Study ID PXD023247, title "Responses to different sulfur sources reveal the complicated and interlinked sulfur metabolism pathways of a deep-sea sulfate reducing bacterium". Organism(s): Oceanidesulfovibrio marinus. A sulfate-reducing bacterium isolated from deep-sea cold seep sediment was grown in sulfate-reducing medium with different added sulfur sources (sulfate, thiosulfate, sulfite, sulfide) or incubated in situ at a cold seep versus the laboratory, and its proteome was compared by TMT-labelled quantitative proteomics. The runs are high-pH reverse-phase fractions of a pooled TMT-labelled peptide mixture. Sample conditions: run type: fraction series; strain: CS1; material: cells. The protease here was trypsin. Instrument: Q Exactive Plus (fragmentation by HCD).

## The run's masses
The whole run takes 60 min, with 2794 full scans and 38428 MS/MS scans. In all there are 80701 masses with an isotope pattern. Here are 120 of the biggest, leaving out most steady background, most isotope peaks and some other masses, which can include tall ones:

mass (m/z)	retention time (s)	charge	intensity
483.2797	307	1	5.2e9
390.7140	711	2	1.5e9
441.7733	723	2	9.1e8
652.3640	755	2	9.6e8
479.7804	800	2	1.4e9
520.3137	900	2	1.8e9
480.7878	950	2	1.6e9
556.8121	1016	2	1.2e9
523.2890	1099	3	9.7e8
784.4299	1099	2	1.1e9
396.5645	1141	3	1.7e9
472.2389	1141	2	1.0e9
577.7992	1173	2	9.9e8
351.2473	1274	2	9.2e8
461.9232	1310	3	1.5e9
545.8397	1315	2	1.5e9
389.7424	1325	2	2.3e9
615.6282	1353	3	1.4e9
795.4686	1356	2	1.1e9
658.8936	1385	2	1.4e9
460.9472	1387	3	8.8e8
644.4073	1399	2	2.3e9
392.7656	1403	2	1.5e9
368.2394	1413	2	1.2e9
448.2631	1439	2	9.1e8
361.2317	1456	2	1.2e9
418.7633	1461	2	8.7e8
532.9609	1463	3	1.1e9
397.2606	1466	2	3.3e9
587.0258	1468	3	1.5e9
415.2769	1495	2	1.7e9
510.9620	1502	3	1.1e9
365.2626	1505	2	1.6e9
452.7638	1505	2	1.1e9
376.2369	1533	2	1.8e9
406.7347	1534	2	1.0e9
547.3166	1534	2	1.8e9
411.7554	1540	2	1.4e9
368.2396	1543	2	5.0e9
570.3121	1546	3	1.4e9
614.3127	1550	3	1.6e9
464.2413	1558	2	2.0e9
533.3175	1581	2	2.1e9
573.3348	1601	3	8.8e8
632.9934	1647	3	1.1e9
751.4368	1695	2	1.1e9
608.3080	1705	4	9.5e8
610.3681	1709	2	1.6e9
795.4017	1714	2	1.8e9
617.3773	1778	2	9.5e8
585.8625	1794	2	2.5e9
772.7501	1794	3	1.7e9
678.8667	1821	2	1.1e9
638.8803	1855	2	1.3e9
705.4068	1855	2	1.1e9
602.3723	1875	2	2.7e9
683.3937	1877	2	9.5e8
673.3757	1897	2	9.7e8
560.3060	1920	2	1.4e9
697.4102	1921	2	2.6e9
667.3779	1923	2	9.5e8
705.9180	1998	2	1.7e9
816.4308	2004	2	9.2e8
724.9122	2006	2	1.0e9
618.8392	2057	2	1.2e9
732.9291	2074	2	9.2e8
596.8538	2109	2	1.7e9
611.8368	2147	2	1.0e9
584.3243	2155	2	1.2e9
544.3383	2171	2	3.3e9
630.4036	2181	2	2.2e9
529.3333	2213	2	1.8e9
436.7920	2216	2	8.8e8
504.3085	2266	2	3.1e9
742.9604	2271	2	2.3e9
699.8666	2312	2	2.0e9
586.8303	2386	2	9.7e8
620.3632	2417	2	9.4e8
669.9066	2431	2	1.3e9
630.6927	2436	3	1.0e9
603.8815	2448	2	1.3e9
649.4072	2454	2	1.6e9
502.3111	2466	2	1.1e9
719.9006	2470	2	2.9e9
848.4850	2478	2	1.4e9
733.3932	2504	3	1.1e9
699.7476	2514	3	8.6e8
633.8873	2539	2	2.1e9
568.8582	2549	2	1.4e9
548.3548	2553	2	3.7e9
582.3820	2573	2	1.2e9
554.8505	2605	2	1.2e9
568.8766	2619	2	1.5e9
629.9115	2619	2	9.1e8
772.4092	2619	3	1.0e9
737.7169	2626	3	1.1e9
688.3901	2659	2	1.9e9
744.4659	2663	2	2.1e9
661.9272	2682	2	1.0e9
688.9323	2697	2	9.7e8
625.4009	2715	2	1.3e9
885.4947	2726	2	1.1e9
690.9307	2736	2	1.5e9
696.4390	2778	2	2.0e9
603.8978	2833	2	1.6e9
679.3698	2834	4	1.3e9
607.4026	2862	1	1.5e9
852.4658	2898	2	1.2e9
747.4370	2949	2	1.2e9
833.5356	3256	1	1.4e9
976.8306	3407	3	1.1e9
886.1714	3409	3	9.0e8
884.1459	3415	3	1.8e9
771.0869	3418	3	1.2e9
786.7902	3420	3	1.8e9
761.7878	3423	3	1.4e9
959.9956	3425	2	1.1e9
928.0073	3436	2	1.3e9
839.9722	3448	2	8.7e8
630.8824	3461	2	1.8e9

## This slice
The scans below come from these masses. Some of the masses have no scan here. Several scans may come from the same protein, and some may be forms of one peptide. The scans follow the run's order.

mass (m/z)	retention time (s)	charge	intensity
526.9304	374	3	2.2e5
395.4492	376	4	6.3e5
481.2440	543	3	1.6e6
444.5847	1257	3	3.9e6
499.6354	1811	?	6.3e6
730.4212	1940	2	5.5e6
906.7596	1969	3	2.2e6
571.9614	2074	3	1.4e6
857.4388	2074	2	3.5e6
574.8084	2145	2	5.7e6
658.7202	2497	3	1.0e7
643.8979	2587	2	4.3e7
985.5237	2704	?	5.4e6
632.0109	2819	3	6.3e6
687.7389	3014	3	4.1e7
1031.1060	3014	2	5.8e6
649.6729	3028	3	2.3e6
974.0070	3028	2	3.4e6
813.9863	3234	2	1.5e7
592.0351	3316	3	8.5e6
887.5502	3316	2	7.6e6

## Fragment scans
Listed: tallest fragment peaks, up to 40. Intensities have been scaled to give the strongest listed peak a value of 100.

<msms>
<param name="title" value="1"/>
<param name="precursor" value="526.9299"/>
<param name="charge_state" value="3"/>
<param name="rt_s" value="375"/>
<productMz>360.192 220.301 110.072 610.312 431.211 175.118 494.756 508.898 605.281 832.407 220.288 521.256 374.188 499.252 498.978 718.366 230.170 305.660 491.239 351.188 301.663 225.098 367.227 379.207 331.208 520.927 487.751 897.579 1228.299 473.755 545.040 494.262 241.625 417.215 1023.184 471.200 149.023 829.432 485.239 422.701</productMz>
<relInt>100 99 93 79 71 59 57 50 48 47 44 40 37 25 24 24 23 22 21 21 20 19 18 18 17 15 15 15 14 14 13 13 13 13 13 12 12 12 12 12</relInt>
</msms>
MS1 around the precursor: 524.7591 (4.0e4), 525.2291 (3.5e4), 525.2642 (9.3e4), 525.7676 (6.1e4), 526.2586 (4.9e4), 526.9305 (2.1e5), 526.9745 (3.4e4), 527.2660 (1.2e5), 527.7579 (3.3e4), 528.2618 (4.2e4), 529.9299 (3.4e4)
Labelled peaks: 110.072 [immonium H] | 610.312 [b4] | 431.211 [b6^2] | 175.118 [y1] | 605.281 [y5] | 832.407 [y7] | 521.256 [precursor-17^3] | 374.188 [b5^2] | 718.366 [y6] | 230.170 [intact tag] | 305.660 [b4^2] | 491.239 [y4] | 367.227 [b1] | 331.208 [y3] | 520.927 [precursor-18^3] | 487.751 [b7^2] | 485.239 [y8^2] | 422.701 [b6-17^2]
Assignment: [+229.1629]-HAGDHNLNC[+57.0215]GVR, firm, 99%
From: DUF3536 domain-containing protein (DQK91_14060, A0A6P1ZH06)

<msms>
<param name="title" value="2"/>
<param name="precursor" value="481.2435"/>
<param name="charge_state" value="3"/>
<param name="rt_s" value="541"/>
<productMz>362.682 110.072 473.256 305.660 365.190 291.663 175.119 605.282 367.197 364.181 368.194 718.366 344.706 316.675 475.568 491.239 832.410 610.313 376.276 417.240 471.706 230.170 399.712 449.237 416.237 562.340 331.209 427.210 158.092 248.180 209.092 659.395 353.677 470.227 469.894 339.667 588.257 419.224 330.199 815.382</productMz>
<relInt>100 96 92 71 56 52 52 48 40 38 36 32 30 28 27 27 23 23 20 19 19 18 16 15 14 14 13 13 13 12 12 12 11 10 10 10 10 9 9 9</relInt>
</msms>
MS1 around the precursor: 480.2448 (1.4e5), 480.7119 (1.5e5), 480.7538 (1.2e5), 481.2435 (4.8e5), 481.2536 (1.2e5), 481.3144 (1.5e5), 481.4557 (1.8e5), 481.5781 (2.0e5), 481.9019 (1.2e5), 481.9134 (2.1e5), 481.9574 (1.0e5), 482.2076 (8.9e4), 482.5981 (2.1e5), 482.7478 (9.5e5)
Relative to scan 1, the neutral mass is about 137.06 Da lighter. Recurring here: that scan's y1, y3, y4, y5, y6 and y7. Shifted by that mass, divided by the ion's charge: that scan's b4 to 473.256 (b3 here), b5^2 to 305.660 (b4^2 here), b6^2 to 362.682 (b5^2 here), b7^2 to 419.224 (b6^2 here).
Labelled peaks: 362.682 [b5^2] | 110.072 [immonium H] | 473.256 [b3] | 305.660 [b4^2] | 365.190 [HNL internal] | 175.119 [y1] | 605.282 [y5] | 718.366 [y6] | 475.568 [precursor-17^3] | 491.239 [y4] | 832.410 [y7] | 610.313 [b4] | 230.170 [intact tag] | 331.209 [y3] | 158.092 [y1-17] | 353.677 [b5-18^2] | 588.257 [y5-17] | 419.224 [b6^2] | 815.382 [y7-17]
Assignment: [+229.1629]-AGDHNLNC[+57.0215]GVR, firm, 99%
From: DUF3536 domain-containing protein (DQK91_14060, A0A6P1ZH06)

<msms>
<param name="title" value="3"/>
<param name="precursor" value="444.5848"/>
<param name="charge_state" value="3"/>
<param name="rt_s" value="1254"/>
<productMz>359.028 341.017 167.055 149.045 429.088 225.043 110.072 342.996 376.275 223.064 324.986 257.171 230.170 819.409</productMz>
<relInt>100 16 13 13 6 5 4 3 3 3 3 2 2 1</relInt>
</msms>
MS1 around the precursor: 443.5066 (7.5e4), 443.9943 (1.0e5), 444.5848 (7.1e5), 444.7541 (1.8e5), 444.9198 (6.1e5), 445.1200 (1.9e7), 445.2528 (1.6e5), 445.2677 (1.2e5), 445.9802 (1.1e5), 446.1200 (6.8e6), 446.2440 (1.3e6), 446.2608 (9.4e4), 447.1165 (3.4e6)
Labelled peaks: 110.072 [immonium H] | 376.275 [y1] | 257.171 [y2^2] | 230.170 [intact tag] | 819.409 [b5]
Assignment: [+229.1629]-MTLEDHK[+229.1629], good, 90%
From: Uncharacterized protein (DQK91_01505, A0A6P1ZQ12)

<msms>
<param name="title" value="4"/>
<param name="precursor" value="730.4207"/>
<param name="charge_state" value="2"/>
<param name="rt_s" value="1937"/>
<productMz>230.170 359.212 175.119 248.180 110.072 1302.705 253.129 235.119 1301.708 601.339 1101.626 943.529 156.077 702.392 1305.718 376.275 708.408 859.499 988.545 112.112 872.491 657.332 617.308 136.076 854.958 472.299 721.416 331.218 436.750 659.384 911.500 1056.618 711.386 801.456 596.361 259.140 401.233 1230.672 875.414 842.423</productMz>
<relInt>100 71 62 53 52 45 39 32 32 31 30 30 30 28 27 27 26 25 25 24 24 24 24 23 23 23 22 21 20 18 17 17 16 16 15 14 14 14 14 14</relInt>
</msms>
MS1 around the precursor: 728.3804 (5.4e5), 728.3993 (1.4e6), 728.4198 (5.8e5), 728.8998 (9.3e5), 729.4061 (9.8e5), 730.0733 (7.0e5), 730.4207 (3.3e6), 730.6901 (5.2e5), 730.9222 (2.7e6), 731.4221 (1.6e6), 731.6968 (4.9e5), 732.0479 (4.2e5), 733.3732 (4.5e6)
Labelled peaks: 230.170 [intact tag] | 359.212 [b1] | 175.119 [y1] | 601.339 [b3] | 1101.626 [y10] | 943.529 [b7] | 702.392 [b4] | 859.499 [y8] | 988.545 [y9] | 872.491 [b6] | 472.299 [b2] | 721.416 [precursor-18^2] | 331.218 [a1] | 659.384 [y6] | 1056.618 [b8] | 801.456 [b5] | 259.140 [y2-17]
Assignment: [+229.1629]-EIETVAALQTR, firm, 99%
From: Fused response regulator/phosphatase (E8L03_07805, A0ABX6NE20)

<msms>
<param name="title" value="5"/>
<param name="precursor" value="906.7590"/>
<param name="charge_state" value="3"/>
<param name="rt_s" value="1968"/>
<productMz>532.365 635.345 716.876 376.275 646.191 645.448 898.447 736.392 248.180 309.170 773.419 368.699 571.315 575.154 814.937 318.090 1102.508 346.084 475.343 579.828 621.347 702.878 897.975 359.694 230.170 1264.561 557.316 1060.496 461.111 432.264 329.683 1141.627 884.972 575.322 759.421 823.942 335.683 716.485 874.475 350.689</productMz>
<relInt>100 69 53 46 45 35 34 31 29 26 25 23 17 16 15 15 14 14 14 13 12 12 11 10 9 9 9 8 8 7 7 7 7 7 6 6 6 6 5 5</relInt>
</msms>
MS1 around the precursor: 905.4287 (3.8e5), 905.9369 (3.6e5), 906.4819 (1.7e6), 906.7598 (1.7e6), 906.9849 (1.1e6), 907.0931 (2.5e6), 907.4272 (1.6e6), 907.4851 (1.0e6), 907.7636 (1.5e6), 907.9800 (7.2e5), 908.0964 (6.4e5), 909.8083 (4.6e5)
Labelled peaks: -
Assignment: unidentified

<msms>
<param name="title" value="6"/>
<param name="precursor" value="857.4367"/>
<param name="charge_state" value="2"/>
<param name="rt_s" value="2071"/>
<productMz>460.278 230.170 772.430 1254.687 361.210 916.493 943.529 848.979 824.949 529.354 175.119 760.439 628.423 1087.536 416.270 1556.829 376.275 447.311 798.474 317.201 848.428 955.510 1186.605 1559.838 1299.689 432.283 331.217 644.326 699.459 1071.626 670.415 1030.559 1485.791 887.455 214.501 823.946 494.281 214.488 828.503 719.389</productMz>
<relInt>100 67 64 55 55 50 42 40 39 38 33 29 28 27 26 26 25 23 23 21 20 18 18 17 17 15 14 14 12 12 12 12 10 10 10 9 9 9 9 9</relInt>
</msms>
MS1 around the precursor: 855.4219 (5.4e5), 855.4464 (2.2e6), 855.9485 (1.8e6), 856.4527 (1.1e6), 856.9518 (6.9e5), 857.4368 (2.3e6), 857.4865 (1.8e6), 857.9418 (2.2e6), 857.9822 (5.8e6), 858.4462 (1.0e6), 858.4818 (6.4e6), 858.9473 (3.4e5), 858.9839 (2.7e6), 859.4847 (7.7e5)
Labelled peaks: 230.170 [intact tag] | 175.119 [y1] | 848.428 [y7] | 331.217 [b1] | 494.281 [b2] | 719.389 [y6]
Assignment: [+229.1629]-TYGSVEESLALC[+57.0215]R, good, 90%
From: Amidohydrolase (E8L03_03530, A0ABX6NCT3)

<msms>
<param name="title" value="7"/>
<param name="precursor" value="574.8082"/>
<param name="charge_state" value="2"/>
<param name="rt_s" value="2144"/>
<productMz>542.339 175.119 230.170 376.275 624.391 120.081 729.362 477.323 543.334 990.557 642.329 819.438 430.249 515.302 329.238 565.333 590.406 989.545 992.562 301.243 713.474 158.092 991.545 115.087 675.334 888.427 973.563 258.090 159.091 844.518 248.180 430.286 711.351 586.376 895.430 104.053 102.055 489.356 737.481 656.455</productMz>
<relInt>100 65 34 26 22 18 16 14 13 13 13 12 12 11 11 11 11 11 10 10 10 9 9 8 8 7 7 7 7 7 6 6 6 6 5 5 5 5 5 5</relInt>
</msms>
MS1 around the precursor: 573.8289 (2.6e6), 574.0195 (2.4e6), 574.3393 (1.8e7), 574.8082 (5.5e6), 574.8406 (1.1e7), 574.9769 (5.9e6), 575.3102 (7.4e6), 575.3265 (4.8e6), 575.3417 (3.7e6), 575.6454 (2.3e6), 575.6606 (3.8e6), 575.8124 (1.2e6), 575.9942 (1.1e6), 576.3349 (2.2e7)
Labelled peaks: 175.119 [y1] | 230.170 [intact tag] | 430.249 [b2] | 158.092 [y1-17] | 675.334 [b4] | 159.091 [immonium W] | 104.053 [immonium M] | 102.055 [immonium E]
Assignment: [+229.1629]-EAMNWLR, good, 95%
From: DUF3536 domain-containing protein (DQK91_14060, A0A6P1ZH06)
Apparently also in the isolation window: [+229.1629]-VTIIGMER (2+), giving 430.286 [b2] | 656.455 [b4] | 713.474 [b5] | 819.438 [y7] | 844.518 [b6] | 973.563 [b7]

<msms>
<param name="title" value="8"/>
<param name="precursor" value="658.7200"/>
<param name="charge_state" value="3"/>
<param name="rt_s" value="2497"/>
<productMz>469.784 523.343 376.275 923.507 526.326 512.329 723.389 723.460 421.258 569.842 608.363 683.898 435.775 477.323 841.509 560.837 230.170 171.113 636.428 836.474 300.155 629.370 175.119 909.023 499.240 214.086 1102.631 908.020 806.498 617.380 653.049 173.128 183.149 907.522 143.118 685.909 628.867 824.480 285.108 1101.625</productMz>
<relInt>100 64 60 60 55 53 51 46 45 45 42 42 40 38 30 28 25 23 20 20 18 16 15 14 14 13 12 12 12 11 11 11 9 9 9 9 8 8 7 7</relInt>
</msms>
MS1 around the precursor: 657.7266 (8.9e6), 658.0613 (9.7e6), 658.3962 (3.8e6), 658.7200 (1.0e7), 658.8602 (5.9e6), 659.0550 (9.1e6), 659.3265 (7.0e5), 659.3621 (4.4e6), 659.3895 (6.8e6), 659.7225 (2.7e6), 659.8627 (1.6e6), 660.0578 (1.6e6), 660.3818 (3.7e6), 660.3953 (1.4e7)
Labelled peaks: 469.784 [b6^2] | 376.275 [y1] | 923.507 [y6] | 526.326 [b7^2] | 723.389 [y4] | 421.258 [b5^2] | 569.842 [b8^2] | 608.363 [y3] | 683.898 [b10^2] | 477.323 [y2] | 841.509 [b5] | 560.837 [b8-18^2] | 230.170 [intact tag] | 836.474 [y5] | 617.380 [b9-18^2] | 653.049 [precursor-17^3] | 824.480 [b5-17]
Assignment: [+229.1629]-RVELNPISIDMTK[+229.1629], firm, 99%
From: Flagellar motor switch protein FliM (fliM, A0A6P1ZF05)

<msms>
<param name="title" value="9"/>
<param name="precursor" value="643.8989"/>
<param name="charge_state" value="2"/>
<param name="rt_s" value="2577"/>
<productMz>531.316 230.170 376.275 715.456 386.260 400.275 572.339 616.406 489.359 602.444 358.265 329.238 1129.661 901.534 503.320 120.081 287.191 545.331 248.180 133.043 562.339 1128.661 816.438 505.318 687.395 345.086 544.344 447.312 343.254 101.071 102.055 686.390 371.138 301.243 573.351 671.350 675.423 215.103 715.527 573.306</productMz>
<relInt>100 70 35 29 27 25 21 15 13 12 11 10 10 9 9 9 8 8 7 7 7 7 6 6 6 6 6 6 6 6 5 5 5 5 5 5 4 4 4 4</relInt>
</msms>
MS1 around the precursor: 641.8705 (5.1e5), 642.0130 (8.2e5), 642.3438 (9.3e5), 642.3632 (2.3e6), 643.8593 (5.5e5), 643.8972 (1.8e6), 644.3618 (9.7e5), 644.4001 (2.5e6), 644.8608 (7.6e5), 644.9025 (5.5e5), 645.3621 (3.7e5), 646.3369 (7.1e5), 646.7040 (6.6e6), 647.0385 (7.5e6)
Labelled peaks: 230.170 [intact tag] | 376.275 [y1] | 715.456 [y4] | 386.260 [b2] | 572.339 [b3] | 358.265 [a2] | 901.534 [y5] | 287.191 [b1] | 505.318 [y2] | 544.344 [a3] | 102.055 [immonium E]
Assignment: [+229.1629]-GVWPLEK[+229.1629], firm, 99%
From: Amidohydrolase (E8L03_03530, A0ABX6NCT3)

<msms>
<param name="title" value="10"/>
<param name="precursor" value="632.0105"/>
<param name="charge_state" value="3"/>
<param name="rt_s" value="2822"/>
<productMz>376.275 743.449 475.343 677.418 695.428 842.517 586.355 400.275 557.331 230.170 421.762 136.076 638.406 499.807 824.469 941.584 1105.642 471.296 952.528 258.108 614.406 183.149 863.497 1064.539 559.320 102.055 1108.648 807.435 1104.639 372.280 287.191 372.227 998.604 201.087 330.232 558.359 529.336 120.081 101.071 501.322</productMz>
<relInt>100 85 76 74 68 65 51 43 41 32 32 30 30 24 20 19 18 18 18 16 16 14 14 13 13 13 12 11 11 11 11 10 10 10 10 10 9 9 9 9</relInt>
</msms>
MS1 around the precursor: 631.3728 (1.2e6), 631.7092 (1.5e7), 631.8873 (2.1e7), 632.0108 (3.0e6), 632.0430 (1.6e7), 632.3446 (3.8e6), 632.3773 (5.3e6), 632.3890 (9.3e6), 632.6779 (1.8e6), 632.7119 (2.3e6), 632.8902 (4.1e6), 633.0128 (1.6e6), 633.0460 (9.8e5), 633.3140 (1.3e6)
Labelled peaks: -
Assignment: none found
Several fragments fit a peptide of similar m/z: [+229.1629]-TIGLEVVGAEGYVK[+229.1629] (3+), giving 376.275 [y1] | 475.343 [y2] | 501.322 [b3] | 614.406 [b4] | 638.406 [y3] | 695.428 [y4] | 743.449 [b5] | 824.469 [y5] | 842.517 [b6] | 941.584 [b7] | 952.528 [y7] | 998.604 [b8]

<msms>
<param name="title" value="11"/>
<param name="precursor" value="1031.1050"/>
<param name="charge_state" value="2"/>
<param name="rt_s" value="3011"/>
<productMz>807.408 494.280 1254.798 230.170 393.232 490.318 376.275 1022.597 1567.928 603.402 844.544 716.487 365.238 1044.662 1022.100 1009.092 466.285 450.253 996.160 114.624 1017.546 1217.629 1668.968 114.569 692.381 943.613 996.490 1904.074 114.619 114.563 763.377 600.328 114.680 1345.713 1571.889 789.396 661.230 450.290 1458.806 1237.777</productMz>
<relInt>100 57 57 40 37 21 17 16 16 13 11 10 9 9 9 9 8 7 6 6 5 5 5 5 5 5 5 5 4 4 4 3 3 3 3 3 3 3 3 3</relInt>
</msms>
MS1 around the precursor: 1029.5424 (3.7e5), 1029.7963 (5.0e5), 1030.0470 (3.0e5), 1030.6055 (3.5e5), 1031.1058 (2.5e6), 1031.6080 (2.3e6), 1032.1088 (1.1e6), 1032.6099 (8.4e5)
Labelled peaks: 807.408 [b5] | 494.280 [b2] | 1254.798 [y9] | 230.170 [intact tag] | 393.232 [b1] | 490.318 [y2] | 376.275 [y1] | 1022.597 [precursor-17^2] | 1567.928 [y12] | 603.402 [y3] | 844.544 [y5] | 716.487 [y4] | 365.238 [a1] | 1044.662 [y7] | 1022.100 [precursor-18^2] | 466.285 [a2] | 1017.546 [b7] | 1668.968 [y13] | 692.381 [b4] | 943.613 [y6] | 1345.713 [b10] | 1571.889 [b12] | 789.396 [b5-18] | 1458.806 [b11] | 1237.777 [y9-17]
Assignment: [+229.1629]-YTPTDPITVQLLNK[+229.1629], firm, 99%
From: Uncharacterized protein (DQK91_17765, A0A6P1ZCB2)

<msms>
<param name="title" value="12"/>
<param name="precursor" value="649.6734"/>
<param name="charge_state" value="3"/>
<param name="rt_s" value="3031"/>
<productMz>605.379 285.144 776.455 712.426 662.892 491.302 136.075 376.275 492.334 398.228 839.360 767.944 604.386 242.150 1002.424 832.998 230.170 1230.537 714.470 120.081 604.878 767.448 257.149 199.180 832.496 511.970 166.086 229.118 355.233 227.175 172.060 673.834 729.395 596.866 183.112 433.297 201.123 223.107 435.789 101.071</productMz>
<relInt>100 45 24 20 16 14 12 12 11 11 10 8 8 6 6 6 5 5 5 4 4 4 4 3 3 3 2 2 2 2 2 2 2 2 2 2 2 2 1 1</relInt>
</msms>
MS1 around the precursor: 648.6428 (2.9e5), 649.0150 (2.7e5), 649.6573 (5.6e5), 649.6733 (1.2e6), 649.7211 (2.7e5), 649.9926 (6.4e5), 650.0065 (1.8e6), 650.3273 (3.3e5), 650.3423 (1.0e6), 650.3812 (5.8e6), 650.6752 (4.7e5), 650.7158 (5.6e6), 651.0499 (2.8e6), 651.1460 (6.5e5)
Labelled peaks: 491.302 [y2] | 136.075 [immonium Y] | 376.275 [y1] | 839.360 [b5] | 604.386 [y3] | 1002.424 [b6] | 230.170 [intact tag] | 1230.537 [b8] | 832.496 [y5]
Assignment: [+229.1629]-SYEDDYLDLLDK[+229.1629], firm, 99%
From: DUF3536 domain-containing protein (DQK91_14060, A0A6P1ZH06)

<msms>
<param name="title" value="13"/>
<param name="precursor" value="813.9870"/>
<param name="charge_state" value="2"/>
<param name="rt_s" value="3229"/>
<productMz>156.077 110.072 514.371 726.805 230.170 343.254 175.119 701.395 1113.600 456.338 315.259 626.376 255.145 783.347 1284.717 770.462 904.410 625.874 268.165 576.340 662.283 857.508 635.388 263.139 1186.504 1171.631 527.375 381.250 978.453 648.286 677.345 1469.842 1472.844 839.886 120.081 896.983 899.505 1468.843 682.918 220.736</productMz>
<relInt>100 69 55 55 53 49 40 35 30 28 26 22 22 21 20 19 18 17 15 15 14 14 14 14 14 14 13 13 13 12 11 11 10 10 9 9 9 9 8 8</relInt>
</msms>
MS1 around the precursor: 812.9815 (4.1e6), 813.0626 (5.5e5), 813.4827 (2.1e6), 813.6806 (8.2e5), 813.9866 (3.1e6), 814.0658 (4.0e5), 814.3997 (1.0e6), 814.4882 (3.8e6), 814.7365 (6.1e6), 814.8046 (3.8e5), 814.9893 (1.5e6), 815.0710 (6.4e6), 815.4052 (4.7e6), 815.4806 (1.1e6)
Labelled peaks: 514.371 [y4] | 230.170 [intact tag] | 343.254 [b1] | 175.119 [y1] | 1113.600 [b8] | 456.338 [b2] | 315.259 [a1] | 1284.717 [y11] | 770.462 [b5] | 857.508 [y7] | 1171.631 [y10] | 527.375 [b3] | 899.505 [b6]
Assignment: [+229.1629]-ILAQDEVDILLR, firm, 99%
From: Flagellar motor switch protein FliM (fliM, A0A6P1ZF05)

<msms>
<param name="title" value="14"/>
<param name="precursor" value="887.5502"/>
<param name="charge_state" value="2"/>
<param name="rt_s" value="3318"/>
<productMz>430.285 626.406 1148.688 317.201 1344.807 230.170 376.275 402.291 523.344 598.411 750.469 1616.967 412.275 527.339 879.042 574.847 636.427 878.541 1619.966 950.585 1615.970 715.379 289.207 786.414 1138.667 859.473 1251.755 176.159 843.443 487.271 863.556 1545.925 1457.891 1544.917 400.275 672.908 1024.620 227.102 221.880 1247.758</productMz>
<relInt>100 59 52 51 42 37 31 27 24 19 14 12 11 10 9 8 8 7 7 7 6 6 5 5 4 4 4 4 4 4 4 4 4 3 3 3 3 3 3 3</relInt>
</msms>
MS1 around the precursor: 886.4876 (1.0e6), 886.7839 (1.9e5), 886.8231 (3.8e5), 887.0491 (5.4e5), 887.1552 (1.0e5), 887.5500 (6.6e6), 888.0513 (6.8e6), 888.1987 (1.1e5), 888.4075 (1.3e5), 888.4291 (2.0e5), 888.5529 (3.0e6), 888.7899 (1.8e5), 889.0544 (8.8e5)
Labelled peaks: 430.285 [b2] | 626.406 [b4] | 1148.688 [y8] | 317.201 [b1] | 1344.807 [y10] | 230.170 [intact tag] | 376.275 [y1] | 402.291 [a2] | 523.344 [y2] | 598.411 [a4] | 750.469 [y4] | 412.275 [b2-18] | 527.339 [b3] | 879.042 [precursor-18^2 M+1] | 574.847 [y8^2] | 636.427 [y3] | 878.541 [precursor-18^2] | 950.585 [y6] | 289.207 [a1] | 1138.667 [b9] | 1251.755 [b10] | 863.556 [y5] | 1457.891 [y11] | 672.908 [y10^2] | 1024.620 [b8] | 1247.758 [y9]
Assignment: [+229.1629]-SLPVPTSINIFK[+229.1629], firm, 99%
From: Flagellar motor switch protein FliM (fliM, A0A6P1ZF05)

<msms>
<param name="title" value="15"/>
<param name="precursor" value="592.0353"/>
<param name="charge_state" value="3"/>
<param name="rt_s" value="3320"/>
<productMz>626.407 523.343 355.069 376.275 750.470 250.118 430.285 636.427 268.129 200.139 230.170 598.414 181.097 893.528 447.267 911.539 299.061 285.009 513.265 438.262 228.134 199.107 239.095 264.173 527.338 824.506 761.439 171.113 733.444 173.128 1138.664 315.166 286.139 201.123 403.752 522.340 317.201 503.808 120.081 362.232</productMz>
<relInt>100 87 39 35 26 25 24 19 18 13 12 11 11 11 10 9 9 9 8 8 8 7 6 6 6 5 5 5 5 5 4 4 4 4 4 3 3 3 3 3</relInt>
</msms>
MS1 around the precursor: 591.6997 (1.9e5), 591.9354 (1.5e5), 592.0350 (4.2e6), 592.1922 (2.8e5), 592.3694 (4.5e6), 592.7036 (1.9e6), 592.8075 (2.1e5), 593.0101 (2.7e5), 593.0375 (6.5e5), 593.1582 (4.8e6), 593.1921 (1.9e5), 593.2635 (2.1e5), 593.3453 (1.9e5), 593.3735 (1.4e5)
Same neutral mass as scan 14, in a different charge state and at about the same time. Shared peaks include scan 14's b2, b3, b4, b9, y1, y2, y3 and y4.
Labelled peaks: 626.407 [b4] | 523.343 [y2] | 376.275 [y1] | 750.470 [y4] | 430.285 [b2] | 636.427 [y3] | 268.129 [PTS-18 internal] | 200.139 [IN-28 internal] | 230.170 [intact tag] | 598.414 [a4] | 181.097 [PT-18 internal] | 893.528 [b7-18] | 911.539 [b7] | 513.265 [PTSIN internal] | 228.134 [IN internal] | 199.107 [PT internal] | 527.338 [b3] | 824.506 [b6] | 171.113 [PT-28 internal] | 733.444 [y4-17] | 173.128 [SI-28 internal] | 1138.664 [b9] | 315.166 [SIN internal] | 286.139 [PTS internal] | 201.123 [SI internal] | 317.201 [b1] | 120.081 [immonium F]
Assignment: [+229.1629]-SLPVPTSINIFK[+229.1629], firm, 99%
From: Flagellar motor switch protein FliM (fliM, A0A6P1ZF05)

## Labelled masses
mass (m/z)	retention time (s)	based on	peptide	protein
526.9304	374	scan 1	[+229.1629]-HAGDHNLNC[+57.0215]GVR	DUF3536 domain-containing protein (A0A6P1ZH06)
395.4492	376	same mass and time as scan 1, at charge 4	[+229.1629]-HAGDHNLNC[+57.0215]GVR	DUF3536 domain-containing protein (A0A6P1ZH06)
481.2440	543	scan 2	[+229.1629]-AGDHNLNC[+57.0215]GVR	DUF3536 domain-containing protein (A0A6P1ZH06)
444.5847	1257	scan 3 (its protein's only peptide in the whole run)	[+229.1629]-MTLEDHK[+229.1629]	Uncharacterized protein (A0A6P1ZQ12) (rests on one peptide)
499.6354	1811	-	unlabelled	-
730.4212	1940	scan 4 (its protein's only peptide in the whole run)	[+229.1629]-EIETVAALQTR	Fused response regulator/phosphatase (A0ABX6NE20) (rests on one peptide)
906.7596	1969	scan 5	unlabelled	-
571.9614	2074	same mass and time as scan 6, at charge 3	[+229.1629]-TYGSVEESLALC[+57.0215]R	Amidohydrolase (A0ABX6NCT3)
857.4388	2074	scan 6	[+229.1629]-TYGSVEESLALC[+57.0215]R	Amidohydrolase (A0ABX6NCT3)
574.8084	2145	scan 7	[+229.1629]-EAMNWLR	DUF3536 domain-containing protein (A0A6P1ZH06)
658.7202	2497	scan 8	[+229.1629]-RVELNPISIDMTK[+229.1629]	fliM
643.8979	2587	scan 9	[+229.1629]-GVWPLEK[+229.1629]	Amidohydrolase (A0ABX6NCT3)
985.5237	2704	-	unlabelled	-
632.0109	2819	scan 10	unlabelled	-
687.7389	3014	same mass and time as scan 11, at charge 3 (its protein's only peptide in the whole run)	[+229.1629]-YTPTDPITVQLLNK[+229.1629]	Uncharacterized protein (A0A6P1ZCB2) (rests on one peptide)
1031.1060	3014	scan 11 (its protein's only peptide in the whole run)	[+229.1629]-YTPTDPITVQLLNK[+229.1629]	Uncharacterized protein (A0A6P1ZCB2) (rests on one peptide)
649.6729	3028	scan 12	[+229.1629]-SYEDDYLDLLDK[+229.1629]	DUF3536 domain-containing protein (A0A6P1ZH06)
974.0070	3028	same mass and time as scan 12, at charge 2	[+229.1629]-SYEDDYLDLLDK[+229.1629]	DUF3536 domain-containing protein (A0A6P1ZH06)
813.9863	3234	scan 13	[+229.1629]-ILAQDEVDILLR	fliM
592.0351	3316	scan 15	[+229.1629]-SLPVPTSINIFK[+229.1629]	fliM
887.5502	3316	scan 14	[+229.1629]-SLPVPTSINIFK[+229.1629]	fliM

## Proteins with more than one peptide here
- Scans 1, 2, 7 and 12: 4 peptides of DUF3536 domain-containing protein (DQK91_14060, A0A6P1ZH06). These scans cover residues 370-376, 483-494 and 584-595 of its 825 residues.
- Scans 6 and 9: 2 peptides of Amidohydrolase (E8L03_03530, A0ABX6NCT3). These scans cover residues 95-101 and 161-173 of its 456 residues.
- Scans 8, 13, 14 and 15: 3 peptides of Flagellar motor switch protein FliM (fliM, A0A6P1ZF05). These scans cover residues 4-15, 76-88 and 95-106 of its 326 residues.